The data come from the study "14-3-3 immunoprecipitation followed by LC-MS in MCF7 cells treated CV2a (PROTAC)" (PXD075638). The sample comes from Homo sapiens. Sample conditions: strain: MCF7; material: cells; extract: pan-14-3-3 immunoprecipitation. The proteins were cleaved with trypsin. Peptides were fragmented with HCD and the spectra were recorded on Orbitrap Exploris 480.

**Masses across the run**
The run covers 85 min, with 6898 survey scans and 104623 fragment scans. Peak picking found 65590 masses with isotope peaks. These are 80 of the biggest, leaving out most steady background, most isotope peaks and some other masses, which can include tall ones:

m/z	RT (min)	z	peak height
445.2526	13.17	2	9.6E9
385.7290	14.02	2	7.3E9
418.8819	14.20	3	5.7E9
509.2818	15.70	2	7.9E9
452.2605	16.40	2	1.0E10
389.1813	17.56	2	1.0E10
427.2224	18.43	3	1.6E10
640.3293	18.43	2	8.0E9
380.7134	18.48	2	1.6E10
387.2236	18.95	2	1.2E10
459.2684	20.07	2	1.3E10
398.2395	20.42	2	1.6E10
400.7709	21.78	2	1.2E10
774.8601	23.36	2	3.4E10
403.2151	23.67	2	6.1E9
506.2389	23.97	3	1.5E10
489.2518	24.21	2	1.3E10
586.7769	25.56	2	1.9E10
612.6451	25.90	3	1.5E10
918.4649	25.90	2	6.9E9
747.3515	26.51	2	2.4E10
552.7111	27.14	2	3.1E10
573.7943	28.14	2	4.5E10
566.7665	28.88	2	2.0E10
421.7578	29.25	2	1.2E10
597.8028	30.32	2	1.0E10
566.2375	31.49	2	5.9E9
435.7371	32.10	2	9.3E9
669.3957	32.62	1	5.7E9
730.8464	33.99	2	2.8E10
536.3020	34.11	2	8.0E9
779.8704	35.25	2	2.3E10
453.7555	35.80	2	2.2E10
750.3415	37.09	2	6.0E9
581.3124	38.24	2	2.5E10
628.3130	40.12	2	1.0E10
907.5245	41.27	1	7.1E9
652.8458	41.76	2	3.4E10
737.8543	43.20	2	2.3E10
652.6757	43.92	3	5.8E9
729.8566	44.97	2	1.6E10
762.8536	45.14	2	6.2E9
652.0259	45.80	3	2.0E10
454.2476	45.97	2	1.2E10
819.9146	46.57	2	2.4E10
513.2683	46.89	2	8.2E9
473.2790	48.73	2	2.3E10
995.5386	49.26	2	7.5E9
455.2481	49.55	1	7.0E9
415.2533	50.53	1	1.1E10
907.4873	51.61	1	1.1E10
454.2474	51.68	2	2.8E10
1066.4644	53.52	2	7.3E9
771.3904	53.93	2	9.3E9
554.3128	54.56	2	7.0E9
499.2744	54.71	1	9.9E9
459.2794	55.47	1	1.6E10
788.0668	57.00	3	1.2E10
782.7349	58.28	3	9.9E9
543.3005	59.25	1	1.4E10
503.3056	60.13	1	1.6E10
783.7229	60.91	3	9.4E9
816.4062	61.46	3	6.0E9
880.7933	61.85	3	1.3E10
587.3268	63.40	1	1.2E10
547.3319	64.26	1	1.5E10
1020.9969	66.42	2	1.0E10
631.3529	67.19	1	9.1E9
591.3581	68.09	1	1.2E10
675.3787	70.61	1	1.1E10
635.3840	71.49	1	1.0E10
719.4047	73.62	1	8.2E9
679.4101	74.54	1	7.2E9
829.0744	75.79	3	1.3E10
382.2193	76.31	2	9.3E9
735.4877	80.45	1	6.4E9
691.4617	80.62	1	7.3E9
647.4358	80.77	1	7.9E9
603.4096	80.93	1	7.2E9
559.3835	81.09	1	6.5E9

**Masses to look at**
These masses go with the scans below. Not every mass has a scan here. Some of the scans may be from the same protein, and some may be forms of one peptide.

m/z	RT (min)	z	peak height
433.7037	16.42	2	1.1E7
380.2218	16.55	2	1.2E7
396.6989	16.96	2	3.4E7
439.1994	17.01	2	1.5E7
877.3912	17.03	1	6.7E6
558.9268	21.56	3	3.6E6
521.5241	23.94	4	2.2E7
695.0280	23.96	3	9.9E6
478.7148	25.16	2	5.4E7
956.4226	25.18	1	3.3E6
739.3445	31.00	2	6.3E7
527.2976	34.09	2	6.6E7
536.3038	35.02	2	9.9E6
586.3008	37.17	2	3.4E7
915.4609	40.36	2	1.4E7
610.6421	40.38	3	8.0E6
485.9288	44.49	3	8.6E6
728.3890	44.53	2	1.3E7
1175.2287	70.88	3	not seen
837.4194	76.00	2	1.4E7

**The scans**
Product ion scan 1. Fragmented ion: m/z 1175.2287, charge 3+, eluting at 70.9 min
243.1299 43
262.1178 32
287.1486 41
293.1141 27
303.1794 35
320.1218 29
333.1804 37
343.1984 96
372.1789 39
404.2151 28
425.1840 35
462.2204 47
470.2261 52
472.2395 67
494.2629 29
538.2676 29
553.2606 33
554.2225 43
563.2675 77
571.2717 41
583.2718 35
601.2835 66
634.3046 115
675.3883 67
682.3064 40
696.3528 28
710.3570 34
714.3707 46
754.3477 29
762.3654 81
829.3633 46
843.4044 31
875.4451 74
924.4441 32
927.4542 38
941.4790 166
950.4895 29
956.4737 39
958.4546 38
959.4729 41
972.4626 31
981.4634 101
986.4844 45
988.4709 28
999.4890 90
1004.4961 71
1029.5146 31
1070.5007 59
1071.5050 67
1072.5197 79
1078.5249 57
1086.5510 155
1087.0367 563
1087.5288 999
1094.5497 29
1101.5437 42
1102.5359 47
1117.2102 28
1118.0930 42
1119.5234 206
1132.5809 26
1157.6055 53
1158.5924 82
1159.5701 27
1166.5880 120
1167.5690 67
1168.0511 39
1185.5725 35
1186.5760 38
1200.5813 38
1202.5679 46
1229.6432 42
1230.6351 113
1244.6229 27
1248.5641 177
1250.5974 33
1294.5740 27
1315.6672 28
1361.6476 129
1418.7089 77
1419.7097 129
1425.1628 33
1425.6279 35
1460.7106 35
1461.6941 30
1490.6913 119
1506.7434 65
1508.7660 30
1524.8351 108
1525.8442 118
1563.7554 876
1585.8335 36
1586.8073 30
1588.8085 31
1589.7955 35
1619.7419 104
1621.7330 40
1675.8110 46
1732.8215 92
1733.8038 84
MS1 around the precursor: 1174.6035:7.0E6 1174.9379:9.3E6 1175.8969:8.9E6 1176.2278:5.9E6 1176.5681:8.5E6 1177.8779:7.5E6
Fragment matches: nothing assigned
Call: no confident match

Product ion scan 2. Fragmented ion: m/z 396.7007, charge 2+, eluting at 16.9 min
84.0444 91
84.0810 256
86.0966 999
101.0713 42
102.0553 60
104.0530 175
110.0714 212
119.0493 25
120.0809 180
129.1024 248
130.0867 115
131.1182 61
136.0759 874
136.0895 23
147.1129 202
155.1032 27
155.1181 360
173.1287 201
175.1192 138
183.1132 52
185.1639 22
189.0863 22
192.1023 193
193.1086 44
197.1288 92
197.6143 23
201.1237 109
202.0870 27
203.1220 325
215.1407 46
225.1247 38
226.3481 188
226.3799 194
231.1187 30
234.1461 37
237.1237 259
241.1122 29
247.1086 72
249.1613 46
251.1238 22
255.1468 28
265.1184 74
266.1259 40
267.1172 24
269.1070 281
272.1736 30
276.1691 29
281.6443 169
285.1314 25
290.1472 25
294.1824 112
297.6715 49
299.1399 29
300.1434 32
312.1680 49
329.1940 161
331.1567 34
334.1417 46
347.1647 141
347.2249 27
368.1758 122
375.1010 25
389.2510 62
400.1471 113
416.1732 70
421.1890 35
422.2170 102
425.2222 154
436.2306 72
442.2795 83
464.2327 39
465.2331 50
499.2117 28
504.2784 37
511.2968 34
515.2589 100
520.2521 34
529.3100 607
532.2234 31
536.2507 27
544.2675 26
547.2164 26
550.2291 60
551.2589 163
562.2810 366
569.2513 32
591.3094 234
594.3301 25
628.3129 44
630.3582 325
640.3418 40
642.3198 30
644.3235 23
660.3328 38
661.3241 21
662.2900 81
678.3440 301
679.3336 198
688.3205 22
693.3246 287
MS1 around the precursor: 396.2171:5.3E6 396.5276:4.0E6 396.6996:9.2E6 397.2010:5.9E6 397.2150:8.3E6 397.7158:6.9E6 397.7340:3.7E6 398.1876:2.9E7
Fragment matches: nothing assigned
Call: none found

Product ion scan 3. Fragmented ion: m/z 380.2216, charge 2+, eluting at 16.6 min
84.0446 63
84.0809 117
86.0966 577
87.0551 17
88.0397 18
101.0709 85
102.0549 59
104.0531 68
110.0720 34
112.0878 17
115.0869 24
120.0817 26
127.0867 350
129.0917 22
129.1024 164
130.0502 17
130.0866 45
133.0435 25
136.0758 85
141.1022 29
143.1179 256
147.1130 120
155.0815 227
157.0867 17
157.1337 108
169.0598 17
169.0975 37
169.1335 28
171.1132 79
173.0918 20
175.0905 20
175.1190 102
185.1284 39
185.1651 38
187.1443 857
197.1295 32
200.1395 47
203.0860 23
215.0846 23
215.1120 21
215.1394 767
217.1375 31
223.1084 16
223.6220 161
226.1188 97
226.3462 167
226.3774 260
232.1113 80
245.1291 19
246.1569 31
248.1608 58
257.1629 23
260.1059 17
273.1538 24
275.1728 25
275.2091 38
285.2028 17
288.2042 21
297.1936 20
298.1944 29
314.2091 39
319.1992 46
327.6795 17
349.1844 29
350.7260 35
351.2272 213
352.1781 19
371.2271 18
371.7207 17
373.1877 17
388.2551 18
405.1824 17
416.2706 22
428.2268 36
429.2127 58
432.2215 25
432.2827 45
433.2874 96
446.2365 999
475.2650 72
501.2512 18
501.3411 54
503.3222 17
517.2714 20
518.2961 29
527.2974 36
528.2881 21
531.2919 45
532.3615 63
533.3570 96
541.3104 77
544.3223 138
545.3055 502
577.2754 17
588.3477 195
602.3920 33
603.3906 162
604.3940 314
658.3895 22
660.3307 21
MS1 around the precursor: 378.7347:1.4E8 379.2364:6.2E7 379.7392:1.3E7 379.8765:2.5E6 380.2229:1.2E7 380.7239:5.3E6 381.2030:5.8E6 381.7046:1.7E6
Fragment matches: 175.1190 y1, 349.1844 y3, 446.2365 y4, 223.6220 y4^2, 545.3055 y5, 273.1538 y5^2, 658.3895 y6, 215.1394 b2, 314.2091 b3, 428.2268 y4-H2O, 429.2127 y4-NH3, 527.2974 y5-H2O, 197.1295 b2-H2O, 187.1443 a2, 86.0966 imm L/I, 112.0878 imm R-NH3
Call: TLVPSSR, 0.95

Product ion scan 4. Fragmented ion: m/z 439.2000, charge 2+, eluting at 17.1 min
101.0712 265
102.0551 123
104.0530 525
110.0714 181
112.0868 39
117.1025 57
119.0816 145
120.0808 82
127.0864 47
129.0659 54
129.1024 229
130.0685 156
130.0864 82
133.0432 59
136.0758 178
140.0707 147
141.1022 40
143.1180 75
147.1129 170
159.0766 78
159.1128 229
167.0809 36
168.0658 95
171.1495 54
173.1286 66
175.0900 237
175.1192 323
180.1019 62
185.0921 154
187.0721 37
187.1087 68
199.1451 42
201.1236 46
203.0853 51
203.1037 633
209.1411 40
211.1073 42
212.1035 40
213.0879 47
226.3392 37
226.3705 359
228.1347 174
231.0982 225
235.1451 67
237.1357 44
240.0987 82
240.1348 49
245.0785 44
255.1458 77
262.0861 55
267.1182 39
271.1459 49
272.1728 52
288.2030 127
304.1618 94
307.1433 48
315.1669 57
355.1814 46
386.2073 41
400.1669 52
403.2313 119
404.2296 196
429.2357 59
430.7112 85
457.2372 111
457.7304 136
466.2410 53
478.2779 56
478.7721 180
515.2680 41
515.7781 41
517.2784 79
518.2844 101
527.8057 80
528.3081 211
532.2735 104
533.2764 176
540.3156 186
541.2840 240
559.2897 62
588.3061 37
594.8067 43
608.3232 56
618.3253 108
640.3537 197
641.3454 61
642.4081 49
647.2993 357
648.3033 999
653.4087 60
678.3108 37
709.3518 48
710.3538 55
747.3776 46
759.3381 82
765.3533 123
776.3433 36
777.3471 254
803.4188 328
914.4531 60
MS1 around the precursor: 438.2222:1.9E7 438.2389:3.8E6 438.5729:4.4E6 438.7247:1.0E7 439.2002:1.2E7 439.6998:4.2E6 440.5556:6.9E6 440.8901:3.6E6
Fragment matches: 175.1192 y1, 304.1618 y2, 403.2313 y3, 532.2735 y4, 647.2993 y5, 776.3433 y6, 231.0982 b2, 386.2073 y3-NH3, 213.0879 b2-H2O, 203.1037 a2, 102.0551 imm E, 112.0868 imm R-NH3
Call: TEDEVER, 0.95

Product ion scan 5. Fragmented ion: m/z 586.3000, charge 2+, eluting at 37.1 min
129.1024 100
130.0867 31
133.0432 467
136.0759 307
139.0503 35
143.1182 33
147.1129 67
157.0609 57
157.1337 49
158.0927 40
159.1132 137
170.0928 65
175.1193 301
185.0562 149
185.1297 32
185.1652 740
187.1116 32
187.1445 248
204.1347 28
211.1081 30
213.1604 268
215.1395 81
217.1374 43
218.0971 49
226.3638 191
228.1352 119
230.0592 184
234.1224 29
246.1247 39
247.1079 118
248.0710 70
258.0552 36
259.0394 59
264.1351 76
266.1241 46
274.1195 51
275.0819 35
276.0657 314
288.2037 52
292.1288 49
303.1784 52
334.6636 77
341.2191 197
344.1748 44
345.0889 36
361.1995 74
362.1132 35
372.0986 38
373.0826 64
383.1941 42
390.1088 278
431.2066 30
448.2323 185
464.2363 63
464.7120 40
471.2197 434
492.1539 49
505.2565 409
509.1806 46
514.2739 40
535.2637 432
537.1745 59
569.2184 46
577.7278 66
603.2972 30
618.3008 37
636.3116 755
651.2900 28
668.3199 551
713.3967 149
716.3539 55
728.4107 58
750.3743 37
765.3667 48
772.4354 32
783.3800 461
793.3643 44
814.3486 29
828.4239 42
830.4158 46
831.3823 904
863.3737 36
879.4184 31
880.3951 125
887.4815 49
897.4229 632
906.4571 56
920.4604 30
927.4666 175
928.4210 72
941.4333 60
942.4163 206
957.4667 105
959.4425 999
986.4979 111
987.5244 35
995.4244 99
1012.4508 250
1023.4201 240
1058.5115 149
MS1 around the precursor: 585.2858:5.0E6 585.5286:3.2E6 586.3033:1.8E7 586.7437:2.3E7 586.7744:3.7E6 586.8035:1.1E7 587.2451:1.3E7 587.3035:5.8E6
Fragment matches: 175.1193 y1, 288.2037 y2, 448.2323 y3, 505.2565 y4, 668.3199 y5, 334.6636 y5^2, 831.3823 y6, 959.4425 y7, 1058.5115 y8, 213.1604 b2, 341.2191 b3, 158.0927 y1-NH3, 431.2066 y3-NH3, 651.2900 y5-NH3, 942.4163 y7-NH3, 185.1652 a2, 133.0432 imm C(cam), 136.0759 imm Y
Call: IVQYYGC[+57.0215]LR, 0.99
Likely co-fragmented peptide: C[+57.0215]DNFTSSWR [z=2] - 276.0657 b2, 361.1995 y2, 390.1088 b3, 535.2637 y4, 537.1745 b4, 636.3116 y5, 783.3800 y6, 897.4229 y7, 1012.4508 y8

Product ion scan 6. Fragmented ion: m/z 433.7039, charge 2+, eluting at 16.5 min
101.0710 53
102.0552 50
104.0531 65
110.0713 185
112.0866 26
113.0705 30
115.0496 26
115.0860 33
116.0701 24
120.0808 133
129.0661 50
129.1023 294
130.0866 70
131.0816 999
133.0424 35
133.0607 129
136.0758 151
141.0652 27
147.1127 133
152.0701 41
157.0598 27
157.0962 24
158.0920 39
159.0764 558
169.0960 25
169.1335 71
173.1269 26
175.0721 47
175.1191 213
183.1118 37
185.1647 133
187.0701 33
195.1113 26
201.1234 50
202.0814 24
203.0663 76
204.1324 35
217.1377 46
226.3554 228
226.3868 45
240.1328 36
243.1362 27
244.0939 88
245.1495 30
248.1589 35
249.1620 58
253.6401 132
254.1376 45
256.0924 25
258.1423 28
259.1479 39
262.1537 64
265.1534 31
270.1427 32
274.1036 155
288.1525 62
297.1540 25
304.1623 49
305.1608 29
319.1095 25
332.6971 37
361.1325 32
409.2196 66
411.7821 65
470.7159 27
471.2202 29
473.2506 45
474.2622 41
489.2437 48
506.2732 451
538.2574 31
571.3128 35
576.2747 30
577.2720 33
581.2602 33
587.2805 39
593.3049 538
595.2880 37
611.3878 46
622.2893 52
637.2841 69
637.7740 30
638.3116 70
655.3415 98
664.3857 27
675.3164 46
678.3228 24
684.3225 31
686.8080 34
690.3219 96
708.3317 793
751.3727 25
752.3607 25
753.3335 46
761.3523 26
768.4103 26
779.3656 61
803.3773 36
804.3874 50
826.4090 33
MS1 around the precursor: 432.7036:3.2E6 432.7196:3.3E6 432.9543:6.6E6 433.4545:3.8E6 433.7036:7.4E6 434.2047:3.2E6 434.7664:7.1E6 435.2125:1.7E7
Fragment matches: 175.1191 y1, 409.2196 y3, 506.2732 y4, 253.6401 y4^2, 593.3049 y5, 297.1540 y5^2, 708.3317 y6, 779.3656 y7, 159.0764 b2, 274.1036 b3, 361.1325 b4, 158.0920 y1-NH3, 305.1608 y2-NH3, 489.2437 y4-NH3, 576.2747 y5-NH3, 288.1525 y5-H2O^2, 690.3219 y6-H2O, 761.3523 y7-H2O, 141.0652 b2-H2O, 256.0924 b3-H2O, 131.0816 a2, 175.0721 int. DS-CO, 187.0701 int. AD, 203.0663 int. DS, 112.0866 imm R-NH3, 120.0808 imm F
Call: SADSPSFR, 0.99

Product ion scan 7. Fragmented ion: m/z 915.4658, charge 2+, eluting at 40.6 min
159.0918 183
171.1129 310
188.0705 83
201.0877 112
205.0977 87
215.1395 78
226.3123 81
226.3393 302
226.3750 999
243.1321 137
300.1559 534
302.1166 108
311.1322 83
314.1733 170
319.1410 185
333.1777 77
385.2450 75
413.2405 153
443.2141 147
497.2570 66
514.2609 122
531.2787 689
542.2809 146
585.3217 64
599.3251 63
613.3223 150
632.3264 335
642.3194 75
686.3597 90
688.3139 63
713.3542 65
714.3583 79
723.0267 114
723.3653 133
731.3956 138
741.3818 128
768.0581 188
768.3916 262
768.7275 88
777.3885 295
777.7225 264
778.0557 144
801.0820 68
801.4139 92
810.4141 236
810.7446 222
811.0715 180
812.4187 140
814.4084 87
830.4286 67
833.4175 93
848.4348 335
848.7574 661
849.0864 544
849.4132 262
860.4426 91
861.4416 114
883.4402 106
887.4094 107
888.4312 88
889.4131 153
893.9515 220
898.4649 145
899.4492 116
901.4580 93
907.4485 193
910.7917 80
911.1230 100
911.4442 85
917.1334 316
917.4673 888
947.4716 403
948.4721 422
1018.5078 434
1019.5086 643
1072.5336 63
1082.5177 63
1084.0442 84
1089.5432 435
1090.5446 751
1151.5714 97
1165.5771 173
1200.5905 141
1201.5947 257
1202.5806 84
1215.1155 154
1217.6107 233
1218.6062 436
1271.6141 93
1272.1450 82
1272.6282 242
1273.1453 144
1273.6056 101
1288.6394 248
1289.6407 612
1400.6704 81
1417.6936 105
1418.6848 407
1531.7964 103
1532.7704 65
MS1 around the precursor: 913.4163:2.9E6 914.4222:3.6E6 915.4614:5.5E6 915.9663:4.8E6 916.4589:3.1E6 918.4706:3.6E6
Fragment matches: 333.1777 y3, 531.2787 y5, 632.3264 y6, 731.3956 y7, 860.4426 y8, 947.4716 y9, 1018.5078 y10, 1089.5432 y11, 1217.6107 y12, 1288.6394 y13, 1417.6936 y14, 171.1129 b2, 300.1559 b3, 413.2405 b4, 542.2809 b5, 613.3223 b6, 741.3818 b7, 812.4187 b8, 1200.5905 y12-NH3, 1271.6141 y13-NH3, 1400.6704 y14-NH3, 723.3653 b7-H2O, 385.2450 a4, 585.3217 a6, 314.1733 int. AEL, 443.2141 int. AELE, 948.4721 y9 M+1
Call: VAELEAQAASEVTPTGEK, 0.90

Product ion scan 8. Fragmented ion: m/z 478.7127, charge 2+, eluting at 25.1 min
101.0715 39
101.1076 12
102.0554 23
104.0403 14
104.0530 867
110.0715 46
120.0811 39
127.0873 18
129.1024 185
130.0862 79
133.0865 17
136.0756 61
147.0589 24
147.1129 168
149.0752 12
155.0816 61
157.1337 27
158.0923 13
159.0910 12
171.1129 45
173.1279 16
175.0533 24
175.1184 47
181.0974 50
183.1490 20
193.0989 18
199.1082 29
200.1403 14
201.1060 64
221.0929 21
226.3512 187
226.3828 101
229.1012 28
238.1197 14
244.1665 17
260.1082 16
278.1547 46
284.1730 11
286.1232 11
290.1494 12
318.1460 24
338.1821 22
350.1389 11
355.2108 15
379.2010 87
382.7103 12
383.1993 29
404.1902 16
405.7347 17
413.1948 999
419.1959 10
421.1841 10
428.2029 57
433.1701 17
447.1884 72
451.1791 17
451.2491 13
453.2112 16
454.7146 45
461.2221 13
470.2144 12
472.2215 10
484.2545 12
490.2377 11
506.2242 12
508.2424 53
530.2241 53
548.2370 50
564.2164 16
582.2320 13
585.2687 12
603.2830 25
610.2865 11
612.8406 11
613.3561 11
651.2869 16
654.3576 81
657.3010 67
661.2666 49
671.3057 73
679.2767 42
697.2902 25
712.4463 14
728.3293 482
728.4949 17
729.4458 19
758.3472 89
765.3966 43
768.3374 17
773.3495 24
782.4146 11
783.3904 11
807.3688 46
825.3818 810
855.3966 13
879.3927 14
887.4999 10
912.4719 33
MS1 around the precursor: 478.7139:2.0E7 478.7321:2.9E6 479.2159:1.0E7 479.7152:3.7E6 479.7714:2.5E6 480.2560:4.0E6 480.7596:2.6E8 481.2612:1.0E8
Fragment matches: 147.1129 y1, 278.1547 y2, 379.2010 y3, 508.2424 y4, 671.3057 y5, 728.3293 y6, 825.3818 y7, 413.1948 y7^2, 229.1012 b2, 286.1232 b3, 679.2767 b6, 129.1024 y1-H2O, 130.0862 y1-NH3, 490.2377 y4-H2O, 807.3688 y7-H2O, 404.1902 y7-H2O^2, 661.2666 b6-H2O, 201.1060 a2, 127.0873 int. PG-CO, 155.0816 int. PG, 193.0989 int. GY-CO, 221.0929 int. GY, 318.1460 int. PGY, 447.1884 int. PGYE, 548.2370 int. PGYET, 101.1076 imm K, 102.0554 imm E, 104.0530 imm M, 136.0756 imm Y
Call: MPGYETMK, 0.99

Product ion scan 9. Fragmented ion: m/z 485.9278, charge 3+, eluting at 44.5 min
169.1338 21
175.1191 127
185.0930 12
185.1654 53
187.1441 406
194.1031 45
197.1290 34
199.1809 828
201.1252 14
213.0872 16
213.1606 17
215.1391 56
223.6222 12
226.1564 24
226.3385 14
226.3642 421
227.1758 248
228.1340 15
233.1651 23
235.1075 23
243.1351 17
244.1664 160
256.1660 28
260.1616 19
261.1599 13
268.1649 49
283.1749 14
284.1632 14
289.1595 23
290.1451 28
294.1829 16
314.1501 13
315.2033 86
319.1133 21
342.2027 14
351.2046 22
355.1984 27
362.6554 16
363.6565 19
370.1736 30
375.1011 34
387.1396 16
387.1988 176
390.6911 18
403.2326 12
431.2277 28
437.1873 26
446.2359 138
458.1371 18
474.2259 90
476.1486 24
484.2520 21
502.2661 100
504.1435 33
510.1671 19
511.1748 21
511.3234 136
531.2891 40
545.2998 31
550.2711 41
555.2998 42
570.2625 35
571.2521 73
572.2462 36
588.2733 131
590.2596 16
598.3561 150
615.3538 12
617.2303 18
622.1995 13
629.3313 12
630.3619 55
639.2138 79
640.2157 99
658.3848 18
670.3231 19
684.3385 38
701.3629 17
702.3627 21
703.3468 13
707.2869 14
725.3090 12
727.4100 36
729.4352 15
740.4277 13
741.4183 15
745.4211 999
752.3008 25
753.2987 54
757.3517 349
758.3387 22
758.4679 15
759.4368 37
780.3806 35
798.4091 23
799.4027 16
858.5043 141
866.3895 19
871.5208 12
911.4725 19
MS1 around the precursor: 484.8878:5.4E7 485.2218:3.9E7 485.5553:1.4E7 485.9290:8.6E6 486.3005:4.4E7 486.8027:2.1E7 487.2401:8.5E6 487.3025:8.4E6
Compared with scan 3, this peptide measures about 696.33 Da heavier. Recurring here: scan 3's y1, y4, y4^2, y5 and y6. Shifted by that mass: that scan's b2 to 911.4725 (b8 here).
Fragment matches: 175.1191 y1, 446.2359 y4, 223.6222 y4^2, 545.2998 y5, 658.3848 y6, 759.4368 y7, 437.1873 b4, 550.2711 b5, 911.4725 b8, 741.4183 y7-H2O, 780.3806 b7-H2O, 390.6911 b7-H2O^2
Call: HQGNLFTLVPSSR, 0.90

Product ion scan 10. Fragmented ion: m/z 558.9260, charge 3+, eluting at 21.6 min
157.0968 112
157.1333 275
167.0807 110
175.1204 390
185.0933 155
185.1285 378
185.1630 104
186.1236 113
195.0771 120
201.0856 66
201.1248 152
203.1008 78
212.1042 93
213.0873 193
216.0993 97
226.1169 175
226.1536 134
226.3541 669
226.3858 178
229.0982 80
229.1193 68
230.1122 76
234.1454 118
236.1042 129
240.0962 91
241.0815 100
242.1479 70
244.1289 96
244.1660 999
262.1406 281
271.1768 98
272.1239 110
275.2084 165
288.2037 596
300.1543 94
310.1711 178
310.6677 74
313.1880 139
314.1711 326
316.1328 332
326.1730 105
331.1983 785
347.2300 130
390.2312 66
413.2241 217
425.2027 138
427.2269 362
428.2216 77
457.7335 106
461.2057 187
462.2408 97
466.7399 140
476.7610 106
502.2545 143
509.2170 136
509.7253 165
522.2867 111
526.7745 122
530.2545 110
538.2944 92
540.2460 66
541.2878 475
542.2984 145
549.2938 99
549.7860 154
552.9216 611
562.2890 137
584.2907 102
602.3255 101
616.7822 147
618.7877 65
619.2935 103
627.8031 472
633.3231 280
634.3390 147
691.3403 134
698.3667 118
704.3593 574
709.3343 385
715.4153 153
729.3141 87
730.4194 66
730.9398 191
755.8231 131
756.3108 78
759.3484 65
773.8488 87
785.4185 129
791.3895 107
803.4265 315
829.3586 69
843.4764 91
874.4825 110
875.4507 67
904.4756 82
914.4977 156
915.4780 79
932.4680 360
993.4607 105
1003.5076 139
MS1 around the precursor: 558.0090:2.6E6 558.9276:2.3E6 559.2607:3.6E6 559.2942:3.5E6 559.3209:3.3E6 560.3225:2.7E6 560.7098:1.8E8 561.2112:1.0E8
Fragment matches: 262.1406 y2, 425.2027 y3, 538.2944 y4, 526.7745 y8^2, 584.2907 y9^2, 627.8031 y10^2, 709.3343 y11^2, 773.8488 y12^2, 244.1289 y2-H2O, 618.7877 y10-H2O^2, 619.2935 y10-NH3^2, 240.0962 b2-H2O, 241.0815 b2-NH3, 616.7822 b10-H2O^2, 755.8231 b12-H2O^2, 756.3108 b12-NH3^2, 230.1122 a2, 552.9216 parent-H2O^3
Call: QEYSDRETQLYDK, 0.99

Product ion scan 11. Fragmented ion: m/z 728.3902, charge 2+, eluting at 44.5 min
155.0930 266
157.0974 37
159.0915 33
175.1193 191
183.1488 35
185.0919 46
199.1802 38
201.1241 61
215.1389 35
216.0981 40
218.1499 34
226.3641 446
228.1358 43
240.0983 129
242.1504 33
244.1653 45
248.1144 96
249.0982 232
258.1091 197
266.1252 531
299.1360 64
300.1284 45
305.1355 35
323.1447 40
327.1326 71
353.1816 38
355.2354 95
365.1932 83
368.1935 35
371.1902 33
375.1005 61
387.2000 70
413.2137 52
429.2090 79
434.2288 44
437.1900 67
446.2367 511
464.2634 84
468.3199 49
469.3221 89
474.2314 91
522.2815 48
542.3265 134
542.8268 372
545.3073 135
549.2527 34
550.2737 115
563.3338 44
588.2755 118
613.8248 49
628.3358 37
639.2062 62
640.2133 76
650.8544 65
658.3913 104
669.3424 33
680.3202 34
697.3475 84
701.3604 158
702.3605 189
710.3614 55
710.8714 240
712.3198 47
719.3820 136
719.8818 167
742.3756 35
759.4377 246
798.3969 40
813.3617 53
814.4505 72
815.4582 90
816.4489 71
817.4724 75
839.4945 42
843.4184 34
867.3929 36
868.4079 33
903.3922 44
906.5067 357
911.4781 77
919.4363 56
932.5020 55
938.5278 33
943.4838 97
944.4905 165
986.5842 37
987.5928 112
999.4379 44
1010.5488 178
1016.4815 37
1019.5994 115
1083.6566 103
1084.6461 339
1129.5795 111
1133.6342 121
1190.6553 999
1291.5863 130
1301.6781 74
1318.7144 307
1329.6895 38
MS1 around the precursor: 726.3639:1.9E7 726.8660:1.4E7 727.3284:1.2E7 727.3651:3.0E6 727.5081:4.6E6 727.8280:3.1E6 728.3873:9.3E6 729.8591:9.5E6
The same neutral mass as scan 9, at another charge and at about the same time. The peaks in common include scan 9's b4, b5, b8, y1, y4, y5, y6 and y7.
Fragment matches: 175.1193 y1, 446.2367 y4, 545.3073 y5, 658.3913 y6, 759.4377 y7, 906.5067 y8, 1019.5994 y9, 1133.6342 y10, 1190.6553 y11, 1318.7144 y12, 266.1252 b2, 323.1447 b3, 437.1900 b4, 550.2737 b5, 697.3475 b6, 798.3969 b7, 911.4781 b8, 1010.5488 b9, 429.2090 y4-NH3, 1301.6781 y12-NH3, 650.8544 y12-H2O^2, 248.1144 b2-H2O, 249.0982 b2-NH3, 305.1355 b3-H2O, 680.3202 b6-NH3, 522.2815 a5, 719.3820 parent-H2O^2, 719.8818 parent-NH3^2, 157.0974 int. PS-CO, 185.0919 int. PS, 215.1389 int. TL, 228.1358 int. NL, 300.1284 int. QGN, 371.1902 int. VPSS, 413.2137 int. QGNL
Call: HQGNLFTLVPSSR, 0.99

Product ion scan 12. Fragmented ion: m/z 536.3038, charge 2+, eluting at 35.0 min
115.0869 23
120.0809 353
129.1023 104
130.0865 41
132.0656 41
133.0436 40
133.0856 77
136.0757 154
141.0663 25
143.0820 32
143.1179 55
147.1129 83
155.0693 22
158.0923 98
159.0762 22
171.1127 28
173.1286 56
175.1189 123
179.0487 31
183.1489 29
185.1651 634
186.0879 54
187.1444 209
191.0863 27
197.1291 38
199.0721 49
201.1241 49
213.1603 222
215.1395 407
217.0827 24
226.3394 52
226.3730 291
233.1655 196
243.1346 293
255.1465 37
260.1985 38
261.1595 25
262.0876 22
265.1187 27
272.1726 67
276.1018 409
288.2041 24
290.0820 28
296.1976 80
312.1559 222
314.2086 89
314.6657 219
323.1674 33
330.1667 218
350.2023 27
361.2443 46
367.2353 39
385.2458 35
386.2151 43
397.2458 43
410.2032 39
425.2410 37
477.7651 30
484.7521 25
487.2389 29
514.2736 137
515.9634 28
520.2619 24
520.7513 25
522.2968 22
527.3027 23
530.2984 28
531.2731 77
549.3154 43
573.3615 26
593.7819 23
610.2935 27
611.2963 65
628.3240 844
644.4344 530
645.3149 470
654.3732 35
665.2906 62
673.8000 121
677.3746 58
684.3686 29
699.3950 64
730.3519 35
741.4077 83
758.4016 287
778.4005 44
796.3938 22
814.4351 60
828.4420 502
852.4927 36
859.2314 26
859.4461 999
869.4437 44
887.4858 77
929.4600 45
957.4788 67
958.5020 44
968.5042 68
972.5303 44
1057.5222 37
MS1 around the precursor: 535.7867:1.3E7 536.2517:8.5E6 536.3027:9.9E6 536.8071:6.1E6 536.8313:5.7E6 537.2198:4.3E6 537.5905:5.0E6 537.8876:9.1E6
Fragment matches: 175.1189 y1, 272.1726 y2, 386.2151 y3, 514.2736 y4, 645.3149 y5, 758.4016 y6, 859.4461 y7, 972.5303 y8, 213.1603 b2, 314.2086 b3, 158.0923 y1-NH3, 255.1465 y2-NH3, 477.7651 y8-H2O^2, 296.1976 b3-H2O, 185.1651 a2, 527.3027 parent-H2O^2
Call: VITIMQNPR, 0.99
Likely co-fragmented peptide: FIC[+57.0215]EQDHQNFLR [z=3] - 261.1595 b2, 288.2041 y2, 549.3154 y4, 677.3746 y5, 814.4351 y6, 929.4600 y7, 1057.5222 y8

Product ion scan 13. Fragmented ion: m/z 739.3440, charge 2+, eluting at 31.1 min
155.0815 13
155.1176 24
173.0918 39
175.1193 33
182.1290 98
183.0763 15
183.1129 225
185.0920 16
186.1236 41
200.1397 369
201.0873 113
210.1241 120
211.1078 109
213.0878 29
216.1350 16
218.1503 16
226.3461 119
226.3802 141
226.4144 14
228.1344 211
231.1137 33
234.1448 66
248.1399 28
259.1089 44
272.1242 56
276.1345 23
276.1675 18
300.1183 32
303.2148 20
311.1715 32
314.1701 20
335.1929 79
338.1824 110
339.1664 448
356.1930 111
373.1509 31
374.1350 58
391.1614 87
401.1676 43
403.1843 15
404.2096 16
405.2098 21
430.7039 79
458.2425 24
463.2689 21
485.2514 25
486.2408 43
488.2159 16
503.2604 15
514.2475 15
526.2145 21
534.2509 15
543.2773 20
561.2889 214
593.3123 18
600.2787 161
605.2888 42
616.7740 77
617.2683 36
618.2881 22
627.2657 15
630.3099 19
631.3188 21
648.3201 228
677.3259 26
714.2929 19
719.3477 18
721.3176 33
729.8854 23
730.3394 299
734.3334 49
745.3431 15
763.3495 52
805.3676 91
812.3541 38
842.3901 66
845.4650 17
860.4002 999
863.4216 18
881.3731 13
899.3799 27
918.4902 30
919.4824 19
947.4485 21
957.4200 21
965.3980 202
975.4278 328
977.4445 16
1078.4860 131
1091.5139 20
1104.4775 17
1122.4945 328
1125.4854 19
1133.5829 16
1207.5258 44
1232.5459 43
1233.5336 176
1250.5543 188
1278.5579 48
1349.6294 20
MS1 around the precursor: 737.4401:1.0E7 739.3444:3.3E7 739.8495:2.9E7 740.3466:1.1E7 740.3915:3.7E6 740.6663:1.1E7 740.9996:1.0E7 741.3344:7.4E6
Fragment matches: 234.1448 y2, 335.1929 y3, 561.2889 y5, 648.3201 y6, 763.3495 y7, 860.4002 y8, 430.7039 y8^2, 975.4278 y9, 488.2159 y9^2, 1122.4945 y10, 1250.5543 y11, 1349.6294 y12, 228.1344 b2, 356.1930 b3, 503.2604 b4, 618.2881 b5, 216.1350 y2-H2O, 543.2773 y5-H2O, 630.3099 y6-H2O, 745.3431 y7-H2O, 842.3901 y8-H2O, 957.4200 y9-H2O, 1104.4775 y10-H2O, 1232.5459 y11-H2O, 1233.5336 y11-NH3, 616.7740 y11-H2O^2, 617.2683 y11-NH3^2, 210.1241 b2-H2O, 211.1078 b2-NH3, 338.1824 b3-H2O, 339.1664 b3-NH3, 485.2514 b4-H2O, 600.2787 b5-H2O, 812.3541 b7-H2O, 1125.4854 b10-H2O, 200.1397 a2, 730.3394 parent-H2O^2, 185.0920 int. SP, 213.0878 int. DP, 248.1399 int. QF-CO, 276.1345 int. QF, 300.1183 int. PDS, 391.1614 int. QFD, 526.2145 int. PDSPE, 627.2657 int. PDSPET
Call: QVQFDPDSPETSK, 0.99
Likely co-fragmented peptide: AEAELC[+57.0215]AEAEETR [z=2] - 175.1193 y1, 201.0873 b2, 272.1242 b3, 276.1675 y2, 401.1676 b4, 405.2098 y3, 514.2475 b5, 534.2509 y4, 605.2888 y5, 734.3334 y6, 805.3676 y7, 965.3980 y8, 1078.4860 y9, 1207.5258 y10, 1278.5579 y11

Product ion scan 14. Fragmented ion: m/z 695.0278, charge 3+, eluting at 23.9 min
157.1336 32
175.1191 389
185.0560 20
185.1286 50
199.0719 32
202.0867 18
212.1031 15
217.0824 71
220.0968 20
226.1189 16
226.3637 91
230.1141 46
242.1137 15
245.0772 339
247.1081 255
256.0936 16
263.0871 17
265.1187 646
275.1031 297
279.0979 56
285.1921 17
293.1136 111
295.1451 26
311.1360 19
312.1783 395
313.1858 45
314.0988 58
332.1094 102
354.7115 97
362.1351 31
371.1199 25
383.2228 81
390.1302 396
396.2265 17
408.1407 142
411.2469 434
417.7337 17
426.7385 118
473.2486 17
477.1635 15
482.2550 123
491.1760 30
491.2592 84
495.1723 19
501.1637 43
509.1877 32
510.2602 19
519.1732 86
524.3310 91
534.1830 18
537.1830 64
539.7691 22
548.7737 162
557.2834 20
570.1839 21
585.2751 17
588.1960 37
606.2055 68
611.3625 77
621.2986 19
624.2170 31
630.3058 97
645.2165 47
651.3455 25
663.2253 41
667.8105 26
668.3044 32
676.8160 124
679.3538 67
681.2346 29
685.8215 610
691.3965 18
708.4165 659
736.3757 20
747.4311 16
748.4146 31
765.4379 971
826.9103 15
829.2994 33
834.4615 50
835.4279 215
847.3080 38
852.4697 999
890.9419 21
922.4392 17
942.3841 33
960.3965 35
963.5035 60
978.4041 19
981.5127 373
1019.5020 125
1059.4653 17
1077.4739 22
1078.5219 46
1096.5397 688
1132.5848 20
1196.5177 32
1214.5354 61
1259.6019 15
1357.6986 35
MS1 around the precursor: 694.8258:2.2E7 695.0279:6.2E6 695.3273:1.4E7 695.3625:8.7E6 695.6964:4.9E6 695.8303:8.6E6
Fragment matches: 175.1191 y1, 585.2751 y5, 1019.5020 y9, 510.2602 y9^2, 1132.5848 y10, 1357.6986 y12, 679.3538 y12^2, 736.3757 y13^2, 185.1286 b2, 826.9103 y15-NH3^2, 890.9419 y16-NH3^2, 396.2265 b4-H2O, 157.1336 a2
Call: IATQPTNPQLPSHISEHGR, 0.90

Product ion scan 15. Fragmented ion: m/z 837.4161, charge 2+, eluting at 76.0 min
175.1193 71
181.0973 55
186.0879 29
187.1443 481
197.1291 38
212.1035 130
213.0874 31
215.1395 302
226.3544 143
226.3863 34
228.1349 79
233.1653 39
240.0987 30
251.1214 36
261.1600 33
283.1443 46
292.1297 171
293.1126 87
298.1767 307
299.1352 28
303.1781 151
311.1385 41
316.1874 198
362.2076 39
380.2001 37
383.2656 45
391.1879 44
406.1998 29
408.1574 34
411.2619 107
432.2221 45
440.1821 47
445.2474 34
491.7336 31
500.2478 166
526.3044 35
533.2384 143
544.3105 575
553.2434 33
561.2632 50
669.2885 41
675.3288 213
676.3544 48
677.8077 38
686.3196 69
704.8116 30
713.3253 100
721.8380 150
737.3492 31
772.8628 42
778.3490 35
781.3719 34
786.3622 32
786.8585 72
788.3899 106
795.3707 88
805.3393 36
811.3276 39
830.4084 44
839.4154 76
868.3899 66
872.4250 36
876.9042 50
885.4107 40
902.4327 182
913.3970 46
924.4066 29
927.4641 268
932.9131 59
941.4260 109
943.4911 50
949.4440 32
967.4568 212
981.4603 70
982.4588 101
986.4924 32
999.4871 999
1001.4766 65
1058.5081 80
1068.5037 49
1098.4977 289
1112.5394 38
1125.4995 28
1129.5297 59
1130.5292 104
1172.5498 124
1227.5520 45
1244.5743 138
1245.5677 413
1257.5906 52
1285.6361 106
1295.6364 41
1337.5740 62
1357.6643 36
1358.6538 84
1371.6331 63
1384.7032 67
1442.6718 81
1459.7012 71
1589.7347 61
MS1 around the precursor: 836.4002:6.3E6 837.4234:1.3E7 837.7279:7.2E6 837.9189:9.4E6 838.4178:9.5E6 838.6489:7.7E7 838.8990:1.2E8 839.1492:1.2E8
Fragment matches: 544.3105 y6, 967.4568 y9, 1098.4977 y10, 1245.5677 y11, 1358.6538 y12, 1459.7012 y13, 215.1395 b2, 316.1874 b3, 999.4871 b8, 1130.5292 b9, 526.3044 y6-H2O, 949.4440 y9-H2O, 1227.5520 y11-H2O, 1442.6718 y13-NH3, 721.8380 y13-NH3^2, 197.1291 b2-H2O, 298.1767 b3-H2O, 411.2619 b4-H2O, 187.1443 a2, 212.1035 int. PGG, 233.1653 int. IF-CO, 261.1600 int. IF, 293.1126 int. EY, 299.1352 int. PGGS, 362.2076 int. TIF, 408.1574 int. FME
Call: TLTIFMEYMPGGSVK, 0.99

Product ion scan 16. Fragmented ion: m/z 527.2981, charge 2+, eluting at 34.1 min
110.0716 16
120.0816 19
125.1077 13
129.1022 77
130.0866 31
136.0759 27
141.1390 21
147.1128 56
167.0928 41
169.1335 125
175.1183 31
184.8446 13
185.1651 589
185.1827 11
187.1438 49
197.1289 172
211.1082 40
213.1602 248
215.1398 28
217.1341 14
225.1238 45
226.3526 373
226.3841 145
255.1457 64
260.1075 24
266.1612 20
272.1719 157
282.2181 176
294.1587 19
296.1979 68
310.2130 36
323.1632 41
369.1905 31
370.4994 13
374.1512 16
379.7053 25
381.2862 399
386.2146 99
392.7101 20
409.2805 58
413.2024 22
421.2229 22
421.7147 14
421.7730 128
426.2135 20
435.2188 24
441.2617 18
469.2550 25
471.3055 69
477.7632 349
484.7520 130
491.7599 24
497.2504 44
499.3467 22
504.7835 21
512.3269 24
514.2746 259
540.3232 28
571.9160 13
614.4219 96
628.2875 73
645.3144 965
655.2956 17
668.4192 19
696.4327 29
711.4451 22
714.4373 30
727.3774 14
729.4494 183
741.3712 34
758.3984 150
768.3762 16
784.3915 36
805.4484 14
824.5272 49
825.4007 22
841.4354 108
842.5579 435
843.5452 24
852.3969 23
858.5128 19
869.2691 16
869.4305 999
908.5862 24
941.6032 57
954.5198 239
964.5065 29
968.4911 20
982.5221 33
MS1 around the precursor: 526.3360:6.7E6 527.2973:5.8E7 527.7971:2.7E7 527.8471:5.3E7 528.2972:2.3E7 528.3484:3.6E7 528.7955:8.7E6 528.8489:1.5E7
Relative to scan 12, this peptide measures about 18.01 Da lighter. The peaks in common include that scan's b2, y1, y2, y3, y4, y5 and y6. Moved by the same mass: scan 12's b3 to 296.1979, y7 to 841.4354, y8 to 954.5198.
Fragment matches: 175.1183 y1, 272.1719 y2, 386.2146 y3, 514.2746 y4, 645.3144 y5, 323.1632 y5^2, 758.3984 y6, 379.7053 y6^2, 841.4354 y7, 421.2229 y7^2, 954.5198 y8, 477.7632 y8^2, 213.1602 b2, 296.1979 b3, 409.2805 b4, 540.3232 b5, 255.1457 y2-NH3, 369.1905 y3-NH3, 497.2504 y4-NH3, 628.2875 y5-NH3, 741.3712 y6-NH3, 469.2550 y8-NH3^2, 185.1651 a2, 381.2862 a4, 512.3269 a5, 169.1335 int. IT[-18.0106]-CO, 197.1289 int. IT[-18.0106], 260.1075 int. MQ, 310.2130 int. IT[-18.0106]I, 374.1512 int. MQN
Call: VIT[-18.0106]IMQNPR, 0.90

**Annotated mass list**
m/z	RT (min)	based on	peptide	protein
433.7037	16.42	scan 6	SADSPSFR	MAP3K3
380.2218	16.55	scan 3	TLVPSSR	MAP3K3
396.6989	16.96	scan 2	no label	-
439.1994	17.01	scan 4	TEDEVER	RPS18
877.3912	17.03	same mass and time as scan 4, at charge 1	TEDEVER	RPS18
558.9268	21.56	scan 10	QEYSDRETQLYDK	MAP3K3
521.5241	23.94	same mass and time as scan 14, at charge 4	IATQPTNPQLPSHISEHGR	MAP3K3
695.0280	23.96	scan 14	IATQPTNPQLPSHISEHGR	MAP3K3
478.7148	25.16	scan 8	MPGYETMK	MAP3K3
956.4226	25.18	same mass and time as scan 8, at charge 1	MPGYETMK	MAP3K3
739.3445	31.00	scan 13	QVQFDPDSPETSK	MAP3K3 (or a close relative)
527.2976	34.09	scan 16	VIT[-18.0106]IMQNPR	RPS18
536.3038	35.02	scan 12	VITIMQNPR	RPS18
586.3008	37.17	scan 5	IVQYYGC[+57.0215]LR	MAP3K3 (or a close relative)
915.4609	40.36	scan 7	VAELEAQAASEVTPTGEK	HOMER3
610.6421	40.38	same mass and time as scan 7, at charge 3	VAELEAQAASEVTPTGEK	HOMER3
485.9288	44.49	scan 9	HQGNLFTLVPSSR	MAP3K3
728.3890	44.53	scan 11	HQGNLFTLVPSSR	MAP3K3
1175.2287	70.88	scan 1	no label	-
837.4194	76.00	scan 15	TLTIFMEYMPGGSVK	MAP3K3

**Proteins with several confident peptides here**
- Scans 3, 5, 6, 8, 9, 10, 11, 13, 14 and 15: 9 peptides of Mitogen-activated protein kinase kinase kinase 3 (MAP3K3, Q99759). These scans cover residues 25-32, 234-241, 256-268, 301-313, 392-404, 424-432, 438-452 and 579-597 of its 626 residues. 2 of the peptides could also come from a close relative.
- Scans 4, 12 and 16: 2 peptides of Small ribosomal subunit protein uS13 (RPS18, P62269). These scans cover residues 60-75 of its 152 residues.